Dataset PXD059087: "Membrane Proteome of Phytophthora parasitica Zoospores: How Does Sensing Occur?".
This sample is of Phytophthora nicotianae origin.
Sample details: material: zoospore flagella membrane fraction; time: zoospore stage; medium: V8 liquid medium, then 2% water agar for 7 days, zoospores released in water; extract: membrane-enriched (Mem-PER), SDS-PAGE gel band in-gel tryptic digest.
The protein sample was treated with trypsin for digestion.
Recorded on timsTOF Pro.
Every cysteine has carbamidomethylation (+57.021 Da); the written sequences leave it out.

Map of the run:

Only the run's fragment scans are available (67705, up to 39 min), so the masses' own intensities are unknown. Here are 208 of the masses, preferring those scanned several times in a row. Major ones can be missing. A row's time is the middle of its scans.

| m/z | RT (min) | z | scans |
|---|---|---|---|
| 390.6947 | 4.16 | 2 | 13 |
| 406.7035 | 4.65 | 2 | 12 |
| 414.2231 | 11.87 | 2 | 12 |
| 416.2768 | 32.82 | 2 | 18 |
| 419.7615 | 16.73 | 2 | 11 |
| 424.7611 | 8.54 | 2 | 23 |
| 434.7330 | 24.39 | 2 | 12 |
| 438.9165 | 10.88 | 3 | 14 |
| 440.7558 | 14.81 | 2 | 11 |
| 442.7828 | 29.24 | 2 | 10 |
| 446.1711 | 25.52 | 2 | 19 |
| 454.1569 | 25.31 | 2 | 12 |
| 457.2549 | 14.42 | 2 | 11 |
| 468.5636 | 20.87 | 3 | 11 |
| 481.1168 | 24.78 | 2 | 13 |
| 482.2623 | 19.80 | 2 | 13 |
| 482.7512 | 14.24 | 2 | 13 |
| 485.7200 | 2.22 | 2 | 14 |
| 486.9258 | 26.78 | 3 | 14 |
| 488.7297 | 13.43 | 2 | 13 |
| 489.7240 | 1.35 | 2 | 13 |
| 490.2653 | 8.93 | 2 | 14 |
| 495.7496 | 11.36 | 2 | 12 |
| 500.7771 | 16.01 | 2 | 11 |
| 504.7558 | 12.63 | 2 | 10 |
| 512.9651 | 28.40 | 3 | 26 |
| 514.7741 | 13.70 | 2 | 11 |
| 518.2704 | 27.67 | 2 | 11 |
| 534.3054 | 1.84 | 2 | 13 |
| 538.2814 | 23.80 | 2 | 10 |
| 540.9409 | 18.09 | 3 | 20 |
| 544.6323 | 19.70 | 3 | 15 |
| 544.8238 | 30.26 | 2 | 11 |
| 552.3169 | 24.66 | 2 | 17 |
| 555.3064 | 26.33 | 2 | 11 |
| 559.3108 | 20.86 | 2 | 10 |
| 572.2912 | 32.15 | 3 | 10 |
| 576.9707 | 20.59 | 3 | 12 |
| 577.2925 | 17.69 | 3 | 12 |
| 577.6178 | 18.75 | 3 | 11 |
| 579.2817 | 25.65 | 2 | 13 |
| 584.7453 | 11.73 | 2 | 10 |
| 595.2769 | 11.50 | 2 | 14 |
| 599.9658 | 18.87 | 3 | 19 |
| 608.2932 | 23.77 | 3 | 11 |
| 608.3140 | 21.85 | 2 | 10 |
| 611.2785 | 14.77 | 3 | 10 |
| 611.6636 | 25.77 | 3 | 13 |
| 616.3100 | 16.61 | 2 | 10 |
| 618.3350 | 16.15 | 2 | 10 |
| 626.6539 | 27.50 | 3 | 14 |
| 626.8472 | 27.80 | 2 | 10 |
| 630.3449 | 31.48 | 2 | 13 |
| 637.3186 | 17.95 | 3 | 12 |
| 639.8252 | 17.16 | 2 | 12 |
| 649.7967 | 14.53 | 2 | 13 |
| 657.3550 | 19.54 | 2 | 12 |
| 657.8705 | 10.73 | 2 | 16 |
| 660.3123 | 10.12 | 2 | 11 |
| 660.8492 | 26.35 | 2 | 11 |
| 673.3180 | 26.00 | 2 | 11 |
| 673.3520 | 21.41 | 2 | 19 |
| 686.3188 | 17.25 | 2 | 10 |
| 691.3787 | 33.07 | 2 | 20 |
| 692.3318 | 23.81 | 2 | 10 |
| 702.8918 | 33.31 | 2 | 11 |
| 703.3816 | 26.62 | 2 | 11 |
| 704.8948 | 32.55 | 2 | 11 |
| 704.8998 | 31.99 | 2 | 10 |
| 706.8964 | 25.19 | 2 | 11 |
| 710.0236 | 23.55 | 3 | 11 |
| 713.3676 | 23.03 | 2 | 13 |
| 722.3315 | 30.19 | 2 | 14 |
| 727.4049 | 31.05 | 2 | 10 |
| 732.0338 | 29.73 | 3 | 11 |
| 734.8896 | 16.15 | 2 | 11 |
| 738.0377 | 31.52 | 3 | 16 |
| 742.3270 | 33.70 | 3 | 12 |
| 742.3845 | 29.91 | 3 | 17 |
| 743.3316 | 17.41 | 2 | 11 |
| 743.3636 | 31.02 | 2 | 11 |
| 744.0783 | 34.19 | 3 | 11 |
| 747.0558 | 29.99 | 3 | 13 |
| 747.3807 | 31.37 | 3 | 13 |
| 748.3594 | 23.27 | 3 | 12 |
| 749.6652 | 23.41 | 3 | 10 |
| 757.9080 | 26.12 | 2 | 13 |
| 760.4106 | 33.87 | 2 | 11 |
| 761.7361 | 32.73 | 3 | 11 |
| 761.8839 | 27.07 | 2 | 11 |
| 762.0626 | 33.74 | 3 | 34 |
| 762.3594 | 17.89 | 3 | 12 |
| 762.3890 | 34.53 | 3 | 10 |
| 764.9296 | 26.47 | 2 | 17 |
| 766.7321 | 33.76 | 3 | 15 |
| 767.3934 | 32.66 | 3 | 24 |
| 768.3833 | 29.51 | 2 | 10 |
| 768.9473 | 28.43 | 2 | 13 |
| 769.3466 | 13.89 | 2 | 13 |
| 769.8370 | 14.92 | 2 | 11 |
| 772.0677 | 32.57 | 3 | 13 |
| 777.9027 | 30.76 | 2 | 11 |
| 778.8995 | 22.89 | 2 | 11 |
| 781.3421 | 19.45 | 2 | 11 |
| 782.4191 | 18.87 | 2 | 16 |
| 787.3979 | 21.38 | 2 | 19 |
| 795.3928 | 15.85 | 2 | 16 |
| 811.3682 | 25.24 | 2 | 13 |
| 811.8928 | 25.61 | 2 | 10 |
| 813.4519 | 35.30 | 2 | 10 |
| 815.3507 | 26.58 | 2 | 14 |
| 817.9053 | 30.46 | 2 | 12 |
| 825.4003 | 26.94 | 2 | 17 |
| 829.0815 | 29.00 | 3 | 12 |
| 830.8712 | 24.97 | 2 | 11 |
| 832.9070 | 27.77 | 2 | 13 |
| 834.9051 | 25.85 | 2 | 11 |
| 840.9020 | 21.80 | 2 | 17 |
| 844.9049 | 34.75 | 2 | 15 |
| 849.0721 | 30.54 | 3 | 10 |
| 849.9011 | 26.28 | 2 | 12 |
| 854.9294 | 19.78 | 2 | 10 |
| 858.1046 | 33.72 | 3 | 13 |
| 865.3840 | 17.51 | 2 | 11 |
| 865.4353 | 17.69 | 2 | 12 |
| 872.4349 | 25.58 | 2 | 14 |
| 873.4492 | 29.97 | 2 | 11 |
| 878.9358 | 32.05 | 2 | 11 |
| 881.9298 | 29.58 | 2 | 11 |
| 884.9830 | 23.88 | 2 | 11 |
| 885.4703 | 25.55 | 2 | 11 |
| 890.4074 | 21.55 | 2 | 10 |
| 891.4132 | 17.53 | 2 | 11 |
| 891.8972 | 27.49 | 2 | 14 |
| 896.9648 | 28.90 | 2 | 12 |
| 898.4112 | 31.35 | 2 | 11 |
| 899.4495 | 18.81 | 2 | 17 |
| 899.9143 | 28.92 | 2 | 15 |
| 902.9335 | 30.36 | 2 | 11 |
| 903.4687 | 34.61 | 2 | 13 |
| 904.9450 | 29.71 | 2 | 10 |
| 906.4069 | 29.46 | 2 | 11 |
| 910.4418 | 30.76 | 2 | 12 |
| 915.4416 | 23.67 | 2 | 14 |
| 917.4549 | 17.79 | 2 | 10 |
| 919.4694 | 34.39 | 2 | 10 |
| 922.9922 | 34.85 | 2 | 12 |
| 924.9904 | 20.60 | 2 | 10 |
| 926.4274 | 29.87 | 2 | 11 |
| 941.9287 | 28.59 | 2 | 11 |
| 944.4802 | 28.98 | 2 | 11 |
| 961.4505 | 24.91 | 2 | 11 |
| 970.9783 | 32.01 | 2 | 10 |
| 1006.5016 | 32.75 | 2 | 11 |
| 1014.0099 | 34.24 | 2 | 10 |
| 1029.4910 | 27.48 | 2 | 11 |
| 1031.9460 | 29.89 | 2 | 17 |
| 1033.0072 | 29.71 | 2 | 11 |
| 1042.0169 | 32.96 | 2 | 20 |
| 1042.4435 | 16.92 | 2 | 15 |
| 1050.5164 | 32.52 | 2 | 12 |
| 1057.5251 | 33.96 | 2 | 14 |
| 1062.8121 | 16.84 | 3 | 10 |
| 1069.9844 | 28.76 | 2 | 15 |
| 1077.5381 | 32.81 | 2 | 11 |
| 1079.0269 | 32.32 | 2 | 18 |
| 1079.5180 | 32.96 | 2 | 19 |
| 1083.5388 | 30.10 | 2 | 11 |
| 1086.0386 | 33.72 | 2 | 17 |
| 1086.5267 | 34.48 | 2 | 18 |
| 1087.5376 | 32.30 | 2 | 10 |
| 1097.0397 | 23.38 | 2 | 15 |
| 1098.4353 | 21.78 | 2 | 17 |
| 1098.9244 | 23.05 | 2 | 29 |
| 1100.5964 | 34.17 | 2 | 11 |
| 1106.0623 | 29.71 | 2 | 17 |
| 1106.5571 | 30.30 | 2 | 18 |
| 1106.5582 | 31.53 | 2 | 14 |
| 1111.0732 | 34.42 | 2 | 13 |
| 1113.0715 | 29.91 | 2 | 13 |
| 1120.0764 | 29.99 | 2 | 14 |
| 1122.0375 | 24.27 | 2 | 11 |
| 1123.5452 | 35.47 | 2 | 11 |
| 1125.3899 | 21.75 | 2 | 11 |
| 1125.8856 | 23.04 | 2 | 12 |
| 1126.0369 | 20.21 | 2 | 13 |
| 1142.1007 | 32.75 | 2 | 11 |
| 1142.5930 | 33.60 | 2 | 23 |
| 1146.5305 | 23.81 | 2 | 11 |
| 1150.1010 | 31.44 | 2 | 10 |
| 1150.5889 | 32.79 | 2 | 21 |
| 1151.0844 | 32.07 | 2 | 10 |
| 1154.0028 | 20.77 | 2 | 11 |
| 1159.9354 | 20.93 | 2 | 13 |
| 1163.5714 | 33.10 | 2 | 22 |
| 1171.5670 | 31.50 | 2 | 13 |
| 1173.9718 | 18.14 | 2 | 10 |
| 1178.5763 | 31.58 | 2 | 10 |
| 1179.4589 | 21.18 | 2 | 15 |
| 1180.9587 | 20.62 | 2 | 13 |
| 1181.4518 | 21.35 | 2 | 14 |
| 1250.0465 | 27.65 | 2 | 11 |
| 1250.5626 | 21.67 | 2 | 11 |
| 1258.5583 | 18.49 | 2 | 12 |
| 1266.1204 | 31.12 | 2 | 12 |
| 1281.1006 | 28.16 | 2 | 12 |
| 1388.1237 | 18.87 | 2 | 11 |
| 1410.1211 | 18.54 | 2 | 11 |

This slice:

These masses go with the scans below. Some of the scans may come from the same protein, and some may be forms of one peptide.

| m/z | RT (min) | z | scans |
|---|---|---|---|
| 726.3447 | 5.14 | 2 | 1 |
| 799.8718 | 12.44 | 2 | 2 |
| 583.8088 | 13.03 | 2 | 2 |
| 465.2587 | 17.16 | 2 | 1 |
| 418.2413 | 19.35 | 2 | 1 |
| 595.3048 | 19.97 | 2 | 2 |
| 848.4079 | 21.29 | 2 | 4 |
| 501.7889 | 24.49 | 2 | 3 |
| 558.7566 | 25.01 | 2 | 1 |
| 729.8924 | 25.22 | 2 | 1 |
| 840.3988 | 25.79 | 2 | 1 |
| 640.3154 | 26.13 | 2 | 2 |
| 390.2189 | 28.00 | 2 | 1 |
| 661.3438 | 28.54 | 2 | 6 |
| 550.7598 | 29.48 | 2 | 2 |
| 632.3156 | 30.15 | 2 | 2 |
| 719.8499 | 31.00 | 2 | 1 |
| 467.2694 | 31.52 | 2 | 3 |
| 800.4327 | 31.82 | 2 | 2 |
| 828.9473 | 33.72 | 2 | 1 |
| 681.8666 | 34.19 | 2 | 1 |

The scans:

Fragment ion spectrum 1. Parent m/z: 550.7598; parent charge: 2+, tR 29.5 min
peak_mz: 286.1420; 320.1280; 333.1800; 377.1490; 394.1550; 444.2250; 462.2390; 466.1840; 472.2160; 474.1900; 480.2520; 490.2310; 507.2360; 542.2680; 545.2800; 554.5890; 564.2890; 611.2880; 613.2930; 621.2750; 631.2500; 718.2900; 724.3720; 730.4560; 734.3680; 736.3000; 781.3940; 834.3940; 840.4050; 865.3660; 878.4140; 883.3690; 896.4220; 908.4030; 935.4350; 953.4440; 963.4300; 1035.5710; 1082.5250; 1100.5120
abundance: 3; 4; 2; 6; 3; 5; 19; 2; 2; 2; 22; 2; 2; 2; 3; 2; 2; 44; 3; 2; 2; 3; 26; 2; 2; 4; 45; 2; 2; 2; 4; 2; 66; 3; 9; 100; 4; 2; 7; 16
Peak assignments:
y9 953.4440
y8 896.4220
y7 781.3940
y5 611.2880
y6 724.3720
y4 480.2520
y4-H2O 462.2390
prec 1100.5120
y9-H2O 935.4350
b4 377.1490
b3 320.1280
y8-H2O 878.4140
int DGL 286.1420
b5 490.2310
b6 621.2750
b8 883.3690
y3 333.1800
b8-H2O 865.3660
b5-H2O 472.2160
Putative peptide: FGDGLMFDAK
ID confidence: high
Next best: nothing close
From: ABC transporter domain-containing protein (L914_07844, W2NIB9)

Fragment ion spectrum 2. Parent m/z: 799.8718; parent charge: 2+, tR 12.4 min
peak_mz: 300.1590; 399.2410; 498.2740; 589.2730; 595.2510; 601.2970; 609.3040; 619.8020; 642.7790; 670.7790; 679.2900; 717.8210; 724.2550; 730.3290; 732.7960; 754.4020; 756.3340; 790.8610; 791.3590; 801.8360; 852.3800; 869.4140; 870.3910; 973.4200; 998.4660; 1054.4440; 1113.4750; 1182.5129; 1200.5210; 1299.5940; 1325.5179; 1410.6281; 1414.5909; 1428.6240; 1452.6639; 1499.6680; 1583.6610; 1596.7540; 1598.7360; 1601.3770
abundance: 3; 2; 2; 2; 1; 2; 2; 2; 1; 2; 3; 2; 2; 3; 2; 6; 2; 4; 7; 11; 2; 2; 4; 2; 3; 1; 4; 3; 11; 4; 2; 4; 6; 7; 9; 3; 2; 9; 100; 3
Peak assignments:
prec 1598.7360
y10 1200.5210
b13 1452.6639
prec-NH3++ 791.3590
y12 1428.6240
y6 754.4020
prec-H2O++ 790.8610
y11 1299.5940
y9 1113.4750
y12-H2O 1410.6281
y8 998.4660
b7 730.3290
y13 1499.6680
y10-H2O 1182.5129
b3 300.1590
y5-NH3 609.3040
y4 498.2740
y7-NH3 852.3800
b6 601.2970
b9 973.4200
y7 869.4140
b13-H2O++ 717.8210
Putative peptide: VAEVSDEDQQHTLQ
ID confidence: high
Next best: nothing close
From: ABC transporter domain-containing protein (L914_07844, W2NIB9)

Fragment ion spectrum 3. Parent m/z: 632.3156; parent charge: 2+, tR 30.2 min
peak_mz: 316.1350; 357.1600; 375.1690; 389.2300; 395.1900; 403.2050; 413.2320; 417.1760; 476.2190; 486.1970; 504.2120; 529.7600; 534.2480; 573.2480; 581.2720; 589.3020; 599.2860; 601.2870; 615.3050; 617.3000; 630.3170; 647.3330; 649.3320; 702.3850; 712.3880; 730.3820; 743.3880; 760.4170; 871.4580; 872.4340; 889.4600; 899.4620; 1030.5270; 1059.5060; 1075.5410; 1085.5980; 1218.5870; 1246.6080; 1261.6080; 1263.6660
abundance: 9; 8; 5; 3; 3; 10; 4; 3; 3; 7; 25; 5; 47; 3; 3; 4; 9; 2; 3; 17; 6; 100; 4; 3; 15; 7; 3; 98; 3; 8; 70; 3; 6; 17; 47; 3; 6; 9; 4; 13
Peak assignments:
y5 647.3330
y6 760.4170
y7 889.4600
y4 534.2480
y8 1075.5410
b4 504.2120
b5 617.3000
y3 403.2050
b5-H2O 599.2860
b3-H2O 357.1600
y7-NH3 872.4340
b4-H2O 486.1970
b6 730.3820
y8-NH3++ 529.7600
b3 375.1690
a5 589.3020
a6 702.3850
y6-NH3 743.3880
y7-H2O 871.4580
int TWE 417.1760
a4 476.2190
Putative peptide: STWEILMNNR
ID confidence: high
Next best: nothing close
From: ABC transporter domain-containing protein (L914_07844, W2NIB9)

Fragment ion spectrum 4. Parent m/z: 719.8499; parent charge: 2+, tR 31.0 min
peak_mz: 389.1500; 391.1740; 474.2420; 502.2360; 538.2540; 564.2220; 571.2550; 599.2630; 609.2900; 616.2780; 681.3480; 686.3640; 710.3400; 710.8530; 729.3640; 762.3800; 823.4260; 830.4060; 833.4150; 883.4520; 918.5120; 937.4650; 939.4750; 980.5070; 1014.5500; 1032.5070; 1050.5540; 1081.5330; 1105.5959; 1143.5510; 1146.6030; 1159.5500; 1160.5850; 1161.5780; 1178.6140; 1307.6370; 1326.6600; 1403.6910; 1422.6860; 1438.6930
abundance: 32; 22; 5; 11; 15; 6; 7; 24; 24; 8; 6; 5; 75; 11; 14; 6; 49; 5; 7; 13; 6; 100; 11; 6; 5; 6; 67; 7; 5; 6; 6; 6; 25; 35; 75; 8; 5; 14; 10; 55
Peak assignments:
y8 937.4650
y6 710.3400
y10 1178.6140
y9 1050.5540
prec 1438.6930
y7 823.4260
y10-NH3 1161.5780
b3 389.1500
y5 609.2900
y4 538.2540
b6 729.3640
b4 502.2360
prec-H2O++ 710.8530
b5 616.2780
b10-H2O 1159.5500
a4 474.2420
b7 830.4060
Putative peptide: MEQLNLTAFEDK
ID confidence: high
Next best: nothing close
From: ABC transporter domain-containing protein (L914_07844, W2NIB9)

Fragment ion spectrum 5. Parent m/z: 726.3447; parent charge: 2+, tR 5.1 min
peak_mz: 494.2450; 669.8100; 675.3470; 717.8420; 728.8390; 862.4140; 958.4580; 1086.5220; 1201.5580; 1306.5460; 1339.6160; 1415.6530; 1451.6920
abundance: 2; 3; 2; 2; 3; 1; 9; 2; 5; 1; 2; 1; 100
Peak assignments:
prec 1451.6920
y9 958.4580
y11 1201.5580
y12++ 669.8100
b4 494.2450
prec-NH3++ 717.8420
y10 1086.5220
y6 675.3470
Putative peptide: IHDQPADDANSLR
ID confidence: fairly high
Next best: nothing close
From: ABC transporter domain-containing protein (L914_07844, W2NIB9)

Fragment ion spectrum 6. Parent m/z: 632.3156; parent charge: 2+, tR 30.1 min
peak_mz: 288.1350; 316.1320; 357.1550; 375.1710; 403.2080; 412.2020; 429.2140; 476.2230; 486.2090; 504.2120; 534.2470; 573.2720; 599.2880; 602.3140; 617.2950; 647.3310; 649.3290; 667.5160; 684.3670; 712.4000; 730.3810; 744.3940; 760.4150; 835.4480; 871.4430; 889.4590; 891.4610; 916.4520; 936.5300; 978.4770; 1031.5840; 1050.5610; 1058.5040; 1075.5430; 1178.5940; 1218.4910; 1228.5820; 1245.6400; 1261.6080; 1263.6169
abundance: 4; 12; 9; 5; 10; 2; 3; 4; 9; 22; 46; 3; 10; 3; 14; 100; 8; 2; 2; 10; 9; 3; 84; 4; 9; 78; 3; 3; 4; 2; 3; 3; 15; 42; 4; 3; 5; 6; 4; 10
Same precursor as scan 3 and at about the same time. The peaks in common include that scan's b5, b6, y3, y4, y5, y6, y7 and y8.
Peak assignments:
y5 647.3310
y6 760.4150
y7 889.4590
y4 534.2470
y8 1075.5430
b4 504.2120
y8-NH3 1058.5040
b5 617.2950
int WE 316.1320
prec 1263.6169
b5-H2O 599.2880
y3 403.2080
b3-H2O 357.1550
b6 730.3810
y7-H2O 871.4430
b3 375.1710
int TW 288.1350
int WEI 429.2140
Putative peptide: STWEILMNNR
ID confidence: high
Next best: nothing close
From: ABC transporter domain-containing protein (L914_07844, W2NIB9)

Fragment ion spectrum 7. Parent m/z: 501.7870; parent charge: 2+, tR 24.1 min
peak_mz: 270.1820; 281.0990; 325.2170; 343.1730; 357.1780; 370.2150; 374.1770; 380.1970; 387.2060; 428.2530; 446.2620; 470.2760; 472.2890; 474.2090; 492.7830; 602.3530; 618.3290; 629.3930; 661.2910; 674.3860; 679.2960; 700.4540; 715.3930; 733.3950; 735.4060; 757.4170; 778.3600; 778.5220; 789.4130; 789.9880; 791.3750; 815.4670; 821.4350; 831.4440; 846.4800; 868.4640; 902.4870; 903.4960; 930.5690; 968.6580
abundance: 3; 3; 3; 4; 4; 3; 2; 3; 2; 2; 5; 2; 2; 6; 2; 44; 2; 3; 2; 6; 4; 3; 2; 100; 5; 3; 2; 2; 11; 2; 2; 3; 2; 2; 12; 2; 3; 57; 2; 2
Peak assignments:
y7 733.3950
y9 903.4960
y6 602.3530
y8 846.4800
y4 446.2620
int GGEL 357.1780
b3 270.1820
y4-H2O 428.2530
prec-H2O++ 492.7830
Putative peptide: VGIMVGGELK
ID confidence: high
Next best: nothing close
From: ABC transporter domain-containing protein (L914_07844, W2NIB9)

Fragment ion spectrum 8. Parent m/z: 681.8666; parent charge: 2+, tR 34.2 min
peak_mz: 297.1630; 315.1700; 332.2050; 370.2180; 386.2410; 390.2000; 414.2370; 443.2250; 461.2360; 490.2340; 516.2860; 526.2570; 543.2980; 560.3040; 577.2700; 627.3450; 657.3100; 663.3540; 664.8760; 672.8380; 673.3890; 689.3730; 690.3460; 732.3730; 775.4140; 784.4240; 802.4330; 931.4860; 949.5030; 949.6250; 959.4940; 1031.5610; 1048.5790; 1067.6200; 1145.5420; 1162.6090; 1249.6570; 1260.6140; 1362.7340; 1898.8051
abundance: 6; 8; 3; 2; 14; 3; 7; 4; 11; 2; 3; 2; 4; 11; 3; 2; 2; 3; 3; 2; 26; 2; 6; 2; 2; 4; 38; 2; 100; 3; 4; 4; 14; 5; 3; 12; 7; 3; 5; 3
Peak assignments:
y8 949.5030
y7 802.4330
y6 673.3890
a4 386.2410
y9 1048.5790
y10 1162.6090
y4 461.2360
y5 560.3040
b3 315.1700
y11 1249.6570
b4 414.2370
b6 690.3460
prec 1362.7340
b9 1031.5610
y7-H2O 784.4240
y4-H2O 443.2250
b5-H2O 543.2980
int NVFE 490.2340
y8-H2O 931.4860
Putative peptide: LSNVFELVENAK
ID confidence: high
Next best: nothing close
From: ABC transporter domain-containing protein (L914_07844, W2NIB9)

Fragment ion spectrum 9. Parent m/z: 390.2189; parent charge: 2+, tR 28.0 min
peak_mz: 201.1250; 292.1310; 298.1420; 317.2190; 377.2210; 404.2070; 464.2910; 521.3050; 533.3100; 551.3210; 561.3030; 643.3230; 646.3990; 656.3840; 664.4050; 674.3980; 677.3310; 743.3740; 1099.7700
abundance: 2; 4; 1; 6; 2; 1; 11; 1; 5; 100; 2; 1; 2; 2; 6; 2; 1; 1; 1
Peak assignments:
y5 551.3210
y4 464.2910
y3 317.2190
y6 664.4050
y5-H2O 533.3100
int SFG 292.1310
y6-H2O 646.3990
a2 201.1250
b3-H2O 298.1420
Putative peptide: DLSFGLK
ID confidence: fairly high
Next best: nothing close
From: ABC transporter domain-containing protein (L914_07844, W2NIB9)

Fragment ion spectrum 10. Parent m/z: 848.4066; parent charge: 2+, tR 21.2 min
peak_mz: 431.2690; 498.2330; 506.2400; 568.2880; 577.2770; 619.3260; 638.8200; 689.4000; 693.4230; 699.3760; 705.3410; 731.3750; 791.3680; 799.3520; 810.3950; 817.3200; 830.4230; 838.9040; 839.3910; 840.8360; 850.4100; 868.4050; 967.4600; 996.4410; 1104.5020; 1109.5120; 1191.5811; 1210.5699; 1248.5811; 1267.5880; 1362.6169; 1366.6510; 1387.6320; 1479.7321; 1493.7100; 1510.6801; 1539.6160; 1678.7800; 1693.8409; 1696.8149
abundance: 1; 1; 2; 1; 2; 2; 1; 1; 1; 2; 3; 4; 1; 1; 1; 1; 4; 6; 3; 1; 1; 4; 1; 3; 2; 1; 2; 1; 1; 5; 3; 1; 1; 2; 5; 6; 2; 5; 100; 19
Peak assignments:
y11 1267.5880
y7 868.4050
y13-H2O++ 731.3750
prec-H2O++ 839.3910
y6 705.3410
y13 1479.7321
y5 577.2770
y4 506.2400
y7-H2O 850.4100
y10 1210.5699
b8-H2O 810.3950
y8 967.4600
y12 1366.6510
Putative peptide: ESLVGDQVYQAPM[+15.9949]SR
ID confidence: fairly high
Next best: nothing close
From: Transmembrane protein 70 (AM587_10017474, A0A0W8CJ88)

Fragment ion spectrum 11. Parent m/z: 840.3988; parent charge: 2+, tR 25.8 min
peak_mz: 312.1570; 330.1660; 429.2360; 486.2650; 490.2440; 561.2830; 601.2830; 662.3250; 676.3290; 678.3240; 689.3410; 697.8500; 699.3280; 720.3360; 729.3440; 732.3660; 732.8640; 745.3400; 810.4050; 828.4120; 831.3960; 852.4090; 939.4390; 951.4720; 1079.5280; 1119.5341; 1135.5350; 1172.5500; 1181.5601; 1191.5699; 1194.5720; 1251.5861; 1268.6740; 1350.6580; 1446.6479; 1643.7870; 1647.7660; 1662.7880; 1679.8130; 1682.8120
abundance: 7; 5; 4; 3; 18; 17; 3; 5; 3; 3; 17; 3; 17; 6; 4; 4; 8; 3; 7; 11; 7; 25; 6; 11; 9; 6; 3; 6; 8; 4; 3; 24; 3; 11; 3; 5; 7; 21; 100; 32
Relative to scan 10, the neutral mass is about 16.02 Da lighter. Moved by the same mass: scan 10's y6 to 689.3410, y7 to 852.4090, y10 to 1194.5720, y11 to 1251.5861, y12 to 1350.6580.
Peak assignments:
prec 1679.8130
y7 852.4090
y11 1251.5861
y4 490.2440
y5 561.2830
y6 689.3410
y8 951.4720
y12 1350.6580
b8 828.4120
y9 1079.5280
prec-H2O++ 831.3960
b8-H2O 810.4050
b3-H2O 312.1570
b11-H2O 1172.5500
b10 1119.5341
b3 330.1660
b4 429.2360
y13++ 732.3660
b7 729.3440
y10 1194.5720
b5 486.2650
b6 601.2830
Putative peptide: ESLVGDQVYQAPMSR
ID confidence: fairly high
Next best: nothing close
From: Transmembrane protein 70 (AM587_10017474, A0A0W8CJ88)

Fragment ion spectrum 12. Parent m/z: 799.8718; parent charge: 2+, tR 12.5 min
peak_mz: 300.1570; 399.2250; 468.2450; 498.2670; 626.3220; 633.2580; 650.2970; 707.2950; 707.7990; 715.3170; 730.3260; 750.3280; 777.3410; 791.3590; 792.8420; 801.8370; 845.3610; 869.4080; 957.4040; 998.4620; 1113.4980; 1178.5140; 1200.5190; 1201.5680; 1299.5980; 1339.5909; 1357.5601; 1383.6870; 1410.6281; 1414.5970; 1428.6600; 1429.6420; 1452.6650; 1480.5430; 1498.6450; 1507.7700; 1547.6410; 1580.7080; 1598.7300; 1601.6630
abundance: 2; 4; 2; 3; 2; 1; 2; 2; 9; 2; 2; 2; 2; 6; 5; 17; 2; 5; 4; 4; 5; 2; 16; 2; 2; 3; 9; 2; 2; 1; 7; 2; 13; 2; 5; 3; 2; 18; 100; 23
The same precursor as scan 2 and at about the same time. Shared peaks include scan 2's b7, b13, y4, y7, y8, y9, y10 and y11.
Peak assignments:
prec 1598.7300
y10 1200.5190
b13 1452.6650
prec-NH3++ 791.3590
y9 1113.4980
y7 869.4080
b4 399.2250
y8 998.4620
b12 1339.5909
y4 498.2670
b3 300.1570
y11 1299.5980
y11++ 650.2970
b8 845.3610
y13++ 750.3280
b7 730.3260
b5-H2O 468.2450
y5 626.3220
y12-H2O 1410.6281
Putative peptide: VAEVSDEDQQHTLQ
ID confidence: high
Next best: nothing close
From: ABC transporter domain-containing protein (L914_07844, W2NIB9)

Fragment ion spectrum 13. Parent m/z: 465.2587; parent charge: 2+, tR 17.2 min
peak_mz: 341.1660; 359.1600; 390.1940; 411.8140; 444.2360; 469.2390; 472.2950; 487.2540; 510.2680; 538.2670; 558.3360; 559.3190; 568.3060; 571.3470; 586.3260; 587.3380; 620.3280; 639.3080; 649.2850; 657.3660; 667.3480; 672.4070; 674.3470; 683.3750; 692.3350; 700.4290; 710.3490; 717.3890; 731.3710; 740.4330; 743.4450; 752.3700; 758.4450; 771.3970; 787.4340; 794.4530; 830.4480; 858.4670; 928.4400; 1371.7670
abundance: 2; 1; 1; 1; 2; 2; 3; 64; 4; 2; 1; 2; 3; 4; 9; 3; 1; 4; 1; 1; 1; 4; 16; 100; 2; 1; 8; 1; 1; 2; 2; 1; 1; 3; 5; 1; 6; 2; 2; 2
Peak assignments:
y7 683.3750
y5 487.2540
y6 586.3260
y8 830.4480
y6-H2O 568.3060
y5-H2O 469.2390
y4 390.1940
Putative peptide: VFPVPGGEK
ID confidence: high
Next best: nothing close
From: ABC transporter domain-containing protein (L914_07844, W2NIB9)

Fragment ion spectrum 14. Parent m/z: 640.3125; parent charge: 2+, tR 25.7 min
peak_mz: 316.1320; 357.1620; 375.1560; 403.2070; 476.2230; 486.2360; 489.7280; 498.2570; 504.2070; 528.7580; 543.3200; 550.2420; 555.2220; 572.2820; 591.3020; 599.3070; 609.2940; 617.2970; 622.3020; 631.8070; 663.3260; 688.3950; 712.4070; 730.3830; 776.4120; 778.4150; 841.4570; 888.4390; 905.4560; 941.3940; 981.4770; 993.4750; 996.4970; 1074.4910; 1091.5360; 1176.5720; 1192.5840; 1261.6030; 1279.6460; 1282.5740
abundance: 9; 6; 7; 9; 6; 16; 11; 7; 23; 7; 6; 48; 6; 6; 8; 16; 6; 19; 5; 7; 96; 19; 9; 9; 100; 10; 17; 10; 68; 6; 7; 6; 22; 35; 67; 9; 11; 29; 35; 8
Relative to scan 3, this peptide measures about 15.99 Da heavier. Recurring here: that scan's b4, b5, b6 and y3. Shifted by that mass: scan 3's y4 to 550.2420, y5 to 663.3260, y6 to 776.4120, y7 to 905.4560, y8 to 1091.5360.
Peak assignments:
y6 776.4120
y5 663.3260
y7 905.4560
y8 1091.5360
y4 550.2420
b4 504.2070
b5 617.2970
y7-CH4SO 841.4570
y9 1192.5840
int WE 316.1320
y3 403.2070
b6 730.3830
Putative peptide: STWEILM[+15.9949]NNR
ID confidence: high
Next best: nothing close
From: ABC transporter domain-containing protein (L914_07844, W2NIB9)

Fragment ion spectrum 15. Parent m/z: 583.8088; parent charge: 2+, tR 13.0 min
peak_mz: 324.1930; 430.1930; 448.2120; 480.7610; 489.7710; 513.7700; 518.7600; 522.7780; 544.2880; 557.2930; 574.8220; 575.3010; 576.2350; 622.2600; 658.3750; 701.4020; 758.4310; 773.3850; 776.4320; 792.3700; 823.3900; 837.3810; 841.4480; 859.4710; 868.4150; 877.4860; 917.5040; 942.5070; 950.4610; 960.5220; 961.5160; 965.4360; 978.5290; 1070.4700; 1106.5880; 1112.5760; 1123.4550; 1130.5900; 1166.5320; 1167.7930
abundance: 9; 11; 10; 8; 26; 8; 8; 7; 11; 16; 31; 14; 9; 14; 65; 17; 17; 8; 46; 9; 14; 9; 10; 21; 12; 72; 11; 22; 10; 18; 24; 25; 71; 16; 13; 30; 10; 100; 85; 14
Peak assignments: none
Putative peptide: not identified

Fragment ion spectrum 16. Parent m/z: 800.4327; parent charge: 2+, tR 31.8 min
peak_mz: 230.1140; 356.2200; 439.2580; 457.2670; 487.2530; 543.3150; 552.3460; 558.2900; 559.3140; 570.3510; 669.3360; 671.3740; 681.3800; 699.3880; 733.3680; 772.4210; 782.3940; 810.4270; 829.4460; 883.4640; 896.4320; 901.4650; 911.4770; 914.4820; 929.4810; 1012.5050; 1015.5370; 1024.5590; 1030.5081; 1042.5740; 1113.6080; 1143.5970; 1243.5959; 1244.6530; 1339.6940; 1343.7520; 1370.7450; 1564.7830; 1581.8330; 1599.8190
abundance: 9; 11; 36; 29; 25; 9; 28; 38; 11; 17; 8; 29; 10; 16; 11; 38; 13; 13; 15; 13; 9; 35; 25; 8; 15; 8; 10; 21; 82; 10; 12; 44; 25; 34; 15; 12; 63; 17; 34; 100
Peak assignments: none
Putative peptide: unknown

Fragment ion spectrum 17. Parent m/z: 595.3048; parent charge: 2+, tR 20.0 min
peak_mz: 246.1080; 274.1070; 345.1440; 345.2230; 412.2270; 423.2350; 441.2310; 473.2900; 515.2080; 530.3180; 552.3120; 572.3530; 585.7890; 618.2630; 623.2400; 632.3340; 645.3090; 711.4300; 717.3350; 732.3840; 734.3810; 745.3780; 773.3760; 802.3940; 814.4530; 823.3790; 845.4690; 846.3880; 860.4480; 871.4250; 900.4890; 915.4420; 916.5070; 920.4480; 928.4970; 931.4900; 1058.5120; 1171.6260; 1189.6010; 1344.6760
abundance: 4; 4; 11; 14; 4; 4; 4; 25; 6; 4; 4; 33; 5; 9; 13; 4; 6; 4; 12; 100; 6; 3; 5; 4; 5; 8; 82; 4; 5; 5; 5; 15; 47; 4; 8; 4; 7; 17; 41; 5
Peak assignments:
y6 732.3840
y7 845.4690
y8 916.5070
prec 1189.6010
y5 572.3530
y4 473.2900
y3 345.2230
b7 717.3350
b4 345.1440
b6 618.2630
b3 274.1070
a3 246.1080
y7++ 423.2350
Putative peptide: SGEALCVQGLR
ID confidence: high
Next best: nothing close
From: ABC transporter domain-containing protein (L914_07844, W2NIB9)

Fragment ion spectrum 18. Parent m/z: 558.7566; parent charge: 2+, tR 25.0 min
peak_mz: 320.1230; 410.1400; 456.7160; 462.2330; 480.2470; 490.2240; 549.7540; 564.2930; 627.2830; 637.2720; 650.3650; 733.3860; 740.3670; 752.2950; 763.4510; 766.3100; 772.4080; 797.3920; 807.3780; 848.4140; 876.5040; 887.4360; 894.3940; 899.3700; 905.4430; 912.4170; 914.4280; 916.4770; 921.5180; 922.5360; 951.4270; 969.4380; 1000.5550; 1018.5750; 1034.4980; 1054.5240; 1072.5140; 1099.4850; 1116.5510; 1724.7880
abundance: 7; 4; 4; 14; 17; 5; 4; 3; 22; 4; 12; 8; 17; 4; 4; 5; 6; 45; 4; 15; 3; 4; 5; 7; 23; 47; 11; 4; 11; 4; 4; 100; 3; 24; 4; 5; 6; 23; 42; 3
Compared with scan 1, the neutral mass is about 15.99 Da heavier. Recurring here: scan 1's b3, b5 and y4. Moved by the same mass: scan 1's b6 to 637.2720, b8 to 899.3700, y5 to 627.2830, y6 to 740.3670, y7 to 797.3920.
Peak assignments:
y9 969.4380
y8 912.4170
y7 797.3920
y9-CH4SO 905.4430
y5 627.2830
y4 480.2470
y6 740.3670
y8-CH4SO 848.4140
y4-H2O 462.2330
y7-CH4SO 733.3860
b3 320.1230
b8 899.3700
b5 490.2240
b7-H2O 766.3100
y8-H2O 894.3940
b6 637.2720
y9-H2O 951.4270
int M[+15.9949]FD 410.1400
prec-H2O++ 549.7540
y8++ 456.7160
Putative peptide: FGDGLM[+15.9949]FDAK
ID confidence: high
Next best: nothing close
From: ABC transporter domain-containing protein (L914_07844, W2NIB9)

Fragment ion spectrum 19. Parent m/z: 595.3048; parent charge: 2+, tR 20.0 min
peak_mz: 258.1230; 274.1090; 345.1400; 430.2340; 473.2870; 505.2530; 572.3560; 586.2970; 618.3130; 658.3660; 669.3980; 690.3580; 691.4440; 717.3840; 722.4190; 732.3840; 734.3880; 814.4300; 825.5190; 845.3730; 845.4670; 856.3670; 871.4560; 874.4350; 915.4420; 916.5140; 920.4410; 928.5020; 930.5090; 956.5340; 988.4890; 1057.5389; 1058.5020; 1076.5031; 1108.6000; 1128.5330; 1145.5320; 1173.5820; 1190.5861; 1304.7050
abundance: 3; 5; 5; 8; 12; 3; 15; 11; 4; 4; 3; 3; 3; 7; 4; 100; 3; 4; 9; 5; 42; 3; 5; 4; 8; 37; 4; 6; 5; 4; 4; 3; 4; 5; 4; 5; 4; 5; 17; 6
Same precursor as scan 17 and at about the same time. Recurring here: that scan's b4, y4, y5, y6, y7 and y8.
Peak assignments:
y6 732.3840
y7 845.4670
y8 916.5140
y5 572.3560
y4 473.2870
prec-H2O++ 586.2970
b4 345.1400
b8 845.3730
Putative peptide: SGEALCVQGLR
ID confidence: high
Next best: nothing close
From: ABC transporter domain-containing protein (L914_07844, W2NIB9)

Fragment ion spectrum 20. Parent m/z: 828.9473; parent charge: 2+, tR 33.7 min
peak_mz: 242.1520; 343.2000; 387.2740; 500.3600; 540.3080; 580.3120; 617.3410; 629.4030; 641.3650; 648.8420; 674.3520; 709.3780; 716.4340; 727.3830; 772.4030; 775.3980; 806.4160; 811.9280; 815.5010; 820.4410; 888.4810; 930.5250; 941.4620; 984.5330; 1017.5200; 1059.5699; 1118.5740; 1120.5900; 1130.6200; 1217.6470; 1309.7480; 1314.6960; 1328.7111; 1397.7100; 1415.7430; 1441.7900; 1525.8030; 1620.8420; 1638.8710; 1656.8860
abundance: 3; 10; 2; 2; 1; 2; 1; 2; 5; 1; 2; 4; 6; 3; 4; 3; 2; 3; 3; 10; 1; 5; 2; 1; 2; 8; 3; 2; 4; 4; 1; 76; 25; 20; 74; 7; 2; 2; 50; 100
Peak assignments:
prec 1656.8860
y12 1314.6960
y13 1415.7430
b3 343.2000
prec-NH3++ 820.4410
y9 1059.5699
y6 716.4340
y8 930.5250
y14++ 772.4030
y10 1130.6200
y11 1217.6470
b2 242.1520
y7 815.5010
y14-H2O 1525.8030
y5 629.4030
b9 941.4620
y4 500.3600
b6-H2O 580.3120
y3 387.2740
y12-H2O++ 648.8420
Putative peptide: LQTPSAEDVSELVLR
ID confidence: high
Next best: nothing close
From: ABC transporter domain-containing protein (L914_07844, W2NIB9)

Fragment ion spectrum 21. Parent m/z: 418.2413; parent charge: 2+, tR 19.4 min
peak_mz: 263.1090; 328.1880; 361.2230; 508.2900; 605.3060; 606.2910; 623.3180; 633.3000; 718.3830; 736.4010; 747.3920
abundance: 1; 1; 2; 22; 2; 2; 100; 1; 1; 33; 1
Peak assignments:
y5 623.3180
y6 736.4010
y4 508.2900
y5-NH3 606.2910
y3 361.2230
y5-H2O 605.3060
b3 328.1880
Putative peptide: VIDFVSR
ID confidence: high
Next best: nothing close
From: ABC transporter domain-containing protein (L914_07844, W2NIB9)

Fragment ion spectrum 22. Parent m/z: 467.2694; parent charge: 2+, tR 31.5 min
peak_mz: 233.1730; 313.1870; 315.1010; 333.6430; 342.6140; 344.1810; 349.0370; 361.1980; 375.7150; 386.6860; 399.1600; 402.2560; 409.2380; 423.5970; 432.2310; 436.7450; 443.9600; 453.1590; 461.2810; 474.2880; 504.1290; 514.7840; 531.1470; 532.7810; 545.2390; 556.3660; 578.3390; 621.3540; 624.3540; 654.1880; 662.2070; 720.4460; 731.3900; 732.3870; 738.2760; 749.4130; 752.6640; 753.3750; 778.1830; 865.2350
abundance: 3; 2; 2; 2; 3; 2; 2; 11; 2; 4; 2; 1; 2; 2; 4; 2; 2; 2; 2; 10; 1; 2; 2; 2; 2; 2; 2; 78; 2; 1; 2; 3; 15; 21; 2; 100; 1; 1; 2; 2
Peak assignments:
y5 749.4130
y4 621.3540
y5-NH3 732.3870
y2 361.1980
y3 474.2880
b3 313.1870
Putative peptide: ALQFIWR
ID confidence: high
Next best: nothing close
From: ABC transporter domain-containing protein (L914_07844, W2NIB9)

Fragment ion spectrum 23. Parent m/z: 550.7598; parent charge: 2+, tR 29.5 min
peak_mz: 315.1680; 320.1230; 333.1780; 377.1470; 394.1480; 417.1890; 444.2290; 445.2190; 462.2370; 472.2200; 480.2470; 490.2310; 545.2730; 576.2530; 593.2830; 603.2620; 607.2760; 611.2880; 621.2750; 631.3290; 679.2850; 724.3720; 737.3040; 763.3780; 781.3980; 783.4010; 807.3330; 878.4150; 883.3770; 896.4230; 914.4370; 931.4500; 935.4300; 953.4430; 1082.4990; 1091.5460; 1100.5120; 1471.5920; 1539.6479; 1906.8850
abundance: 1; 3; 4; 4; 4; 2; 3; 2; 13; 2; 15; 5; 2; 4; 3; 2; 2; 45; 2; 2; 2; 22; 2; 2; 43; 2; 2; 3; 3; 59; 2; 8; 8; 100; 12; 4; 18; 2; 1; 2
Same precursor as scan 1 and at about the same time. The peaks in common include scan 1's b8, y3, y4, y5, y6, y7, y8 and y9.
Peak assignments:
y9 953.4430
y8 896.4230
y5 611.2880
y7 781.3980
y6 724.3720
prec 1100.5120
y4 480.2470
y4-H2O 462.2370
y9-H2O 935.4300
b5 490.2310
y3 333.1780
b4 377.1470
y5-H2O 593.2830
b8 883.3770
y8-H2O 878.4150
b3 320.1230
y7-H2O 763.3780
b6 621.2750
b5-H2O 472.2200
b6-H2O 603.2620
y3-H2O 315.1680
Putative peptide: FGDGLMFDAK
ID confidence: high
Next best: nothing close
From: ABC transporter domain-containing protein (L914_07844, W2NIB9)

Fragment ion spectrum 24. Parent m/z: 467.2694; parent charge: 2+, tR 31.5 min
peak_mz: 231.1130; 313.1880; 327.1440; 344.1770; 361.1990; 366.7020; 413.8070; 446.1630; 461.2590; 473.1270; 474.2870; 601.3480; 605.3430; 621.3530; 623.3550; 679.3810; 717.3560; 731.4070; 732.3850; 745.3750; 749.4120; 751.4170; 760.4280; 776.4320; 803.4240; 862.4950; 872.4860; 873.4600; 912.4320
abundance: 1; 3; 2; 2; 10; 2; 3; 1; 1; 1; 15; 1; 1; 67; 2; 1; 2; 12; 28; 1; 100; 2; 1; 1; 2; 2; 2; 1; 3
The same precursor as scan 22 and at about the same time. The peaks in common include scan 22's b3, y2, y3, y4 and y5.
Peak assignments:
y5 749.4120
y4 621.3530
y5-NH3 732.3850
y3 474.2870
y2 361.1990
b3 313.1880
y6 862.4950
y2-NH3 344.1770
Putative peptide: ALQFIWR
ID confidence: high
Next best: nothing close
From: ABC transporter domain-containing protein (L914_07844, W2NIB9)

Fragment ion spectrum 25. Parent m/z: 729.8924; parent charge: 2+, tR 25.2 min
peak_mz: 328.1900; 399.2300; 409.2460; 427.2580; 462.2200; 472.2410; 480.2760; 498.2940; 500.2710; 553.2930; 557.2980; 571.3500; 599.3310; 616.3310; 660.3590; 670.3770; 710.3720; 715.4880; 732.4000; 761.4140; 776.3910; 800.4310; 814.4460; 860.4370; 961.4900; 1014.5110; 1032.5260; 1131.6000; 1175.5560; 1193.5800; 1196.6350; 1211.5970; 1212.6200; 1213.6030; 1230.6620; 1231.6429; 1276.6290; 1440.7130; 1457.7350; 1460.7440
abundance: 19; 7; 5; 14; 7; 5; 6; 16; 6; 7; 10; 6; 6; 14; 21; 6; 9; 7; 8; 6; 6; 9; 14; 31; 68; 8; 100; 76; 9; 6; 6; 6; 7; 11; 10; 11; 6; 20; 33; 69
Peak assignments:
y10 1032.5260
y11 1131.6000
y9 961.4900
y8 860.4370
y6 660.3590
b3 328.1900
b5 498.2940
b4 427.2580
y12 1230.6620
y11-H2O++ 557.2980
b7-H2O 710.3720
y10-H2O 1014.5110
y4 462.2200
b5-H2O 480.2760
b4-H2O 409.2460
y9-H2O++ 472.2410
Putative peptide: EVVVATEAVVEDAK
ID confidence: high
Next best: nothing close
From: Zonadhesin (L917_16939, W2KCN9)

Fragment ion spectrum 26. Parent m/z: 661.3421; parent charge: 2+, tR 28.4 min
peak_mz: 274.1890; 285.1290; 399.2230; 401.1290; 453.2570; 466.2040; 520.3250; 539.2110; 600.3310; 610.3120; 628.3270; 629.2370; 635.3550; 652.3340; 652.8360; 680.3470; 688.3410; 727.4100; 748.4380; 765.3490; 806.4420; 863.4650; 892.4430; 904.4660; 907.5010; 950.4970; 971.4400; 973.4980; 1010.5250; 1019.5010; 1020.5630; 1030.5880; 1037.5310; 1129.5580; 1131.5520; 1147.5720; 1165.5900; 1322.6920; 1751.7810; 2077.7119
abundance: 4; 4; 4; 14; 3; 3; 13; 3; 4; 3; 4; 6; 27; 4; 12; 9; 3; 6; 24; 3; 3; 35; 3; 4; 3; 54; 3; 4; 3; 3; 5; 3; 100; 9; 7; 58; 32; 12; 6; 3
Peak assignments:
y9 1037.5310
b11 1147.5720
y8 950.4970
y7 863.4650
y10 1165.5900
y5 635.3550
y6 748.4380
y4 520.3250
prec-NH3++ 652.8360
b11-H2O 1129.5580
prec-H2O++ 652.3340
y2 274.1890
Putative peptide: GVQSSDLDFVVR
ID confidence: high
Next best: nothing close
From: ABC transporter domain-containing protein (L914_07844, W2NIB9)

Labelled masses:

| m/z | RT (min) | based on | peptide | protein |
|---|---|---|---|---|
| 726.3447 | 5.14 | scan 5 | IHDQPADDANSLR | ABC transporter domain-containing protein (W2NIB9) |
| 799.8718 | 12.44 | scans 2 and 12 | VAEVSDEDQQHTLQ | ABC transporter domain-containing protein (W2NIB9) |
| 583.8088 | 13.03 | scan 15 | unknown | - |
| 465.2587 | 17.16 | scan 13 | VFPVPGGEK | ABC transporter domain-containing protein (W2NIB9) |
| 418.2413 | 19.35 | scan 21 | VIDFVSR | ABC transporter domain-containing protein (W2NIB9) |
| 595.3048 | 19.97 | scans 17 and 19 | SGEALCVQGLR | ABC transporter domain-containing protein (W2NIB9) |
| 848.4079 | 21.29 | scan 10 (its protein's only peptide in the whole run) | ESLVGDQVYQAPM[+15.9949]SR | Transmembrane protein 70 (A0A0W8CJ88) (rests on one peptide) |
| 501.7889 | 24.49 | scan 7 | VGIMVGGELK | ABC transporter domain-containing protein (W2NIB9) |
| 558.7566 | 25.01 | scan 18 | FGDGLM[+15.9949]FDAK | ABC transporter domain-containing protein (W2NIB9) |
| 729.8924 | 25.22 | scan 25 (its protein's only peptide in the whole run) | EVVVATEAVVEDAK | Zonadhesin (W2KCN9) (rests on one peptide) |
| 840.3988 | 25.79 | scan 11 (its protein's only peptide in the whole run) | ESLVGDQVYQAPMSR | Transmembrane protein 70 (A0A0W8CJ88) (rests on one peptide) |
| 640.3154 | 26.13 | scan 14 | STWEILM[+15.9949]NNR | ABC transporter domain-containing protein (W2NIB9) |
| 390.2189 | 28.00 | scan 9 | DLSFGLK | ABC transporter domain-containing protein (W2NIB9) |
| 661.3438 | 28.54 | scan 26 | GVQSSDLDFVVR | ABC transporter domain-containing protein (W2NIB9) |
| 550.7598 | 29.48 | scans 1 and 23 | FGDGLMFDAK | ABC transporter domain-containing protein (W2NIB9) |
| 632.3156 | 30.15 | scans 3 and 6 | STWEILMNNR | ABC transporter domain-containing protein (W2NIB9) |
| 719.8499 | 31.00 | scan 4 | MEQLNLTAFEDK | ABC transporter domain-containing protein (W2NIB9) |
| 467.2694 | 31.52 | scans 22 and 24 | ALQFIWR | ABC transporter domain-containing protein (W2NIB9) |
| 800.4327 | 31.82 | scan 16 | unknown | - |
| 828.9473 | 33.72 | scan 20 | LQTPSAEDVSELVLR | ABC transporter domain-containing protein (W2NIB9) |
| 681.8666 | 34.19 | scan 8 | LSNVFELVENAK | ABC transporter domain-containing protein (W2NIB9) |

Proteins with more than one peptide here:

- Scans 1, 2, 3, 4, 5, 6, 7, 8, 9, 12, 13, 14, 17, 18, 19, 20, 21, 22, 23, 24 and 26: 14 peptides of ABC transporter domain-containing protein (L914_07844, W2NIB9). These scans cover residues 684-694, 696-704, 860-869, 931-937, 997-1010, 1444-1450, 1579-1585, 1663-1674, 1677-1688, 1764-1773, 1785-1809 and 1902-1926 of its 1983 residues.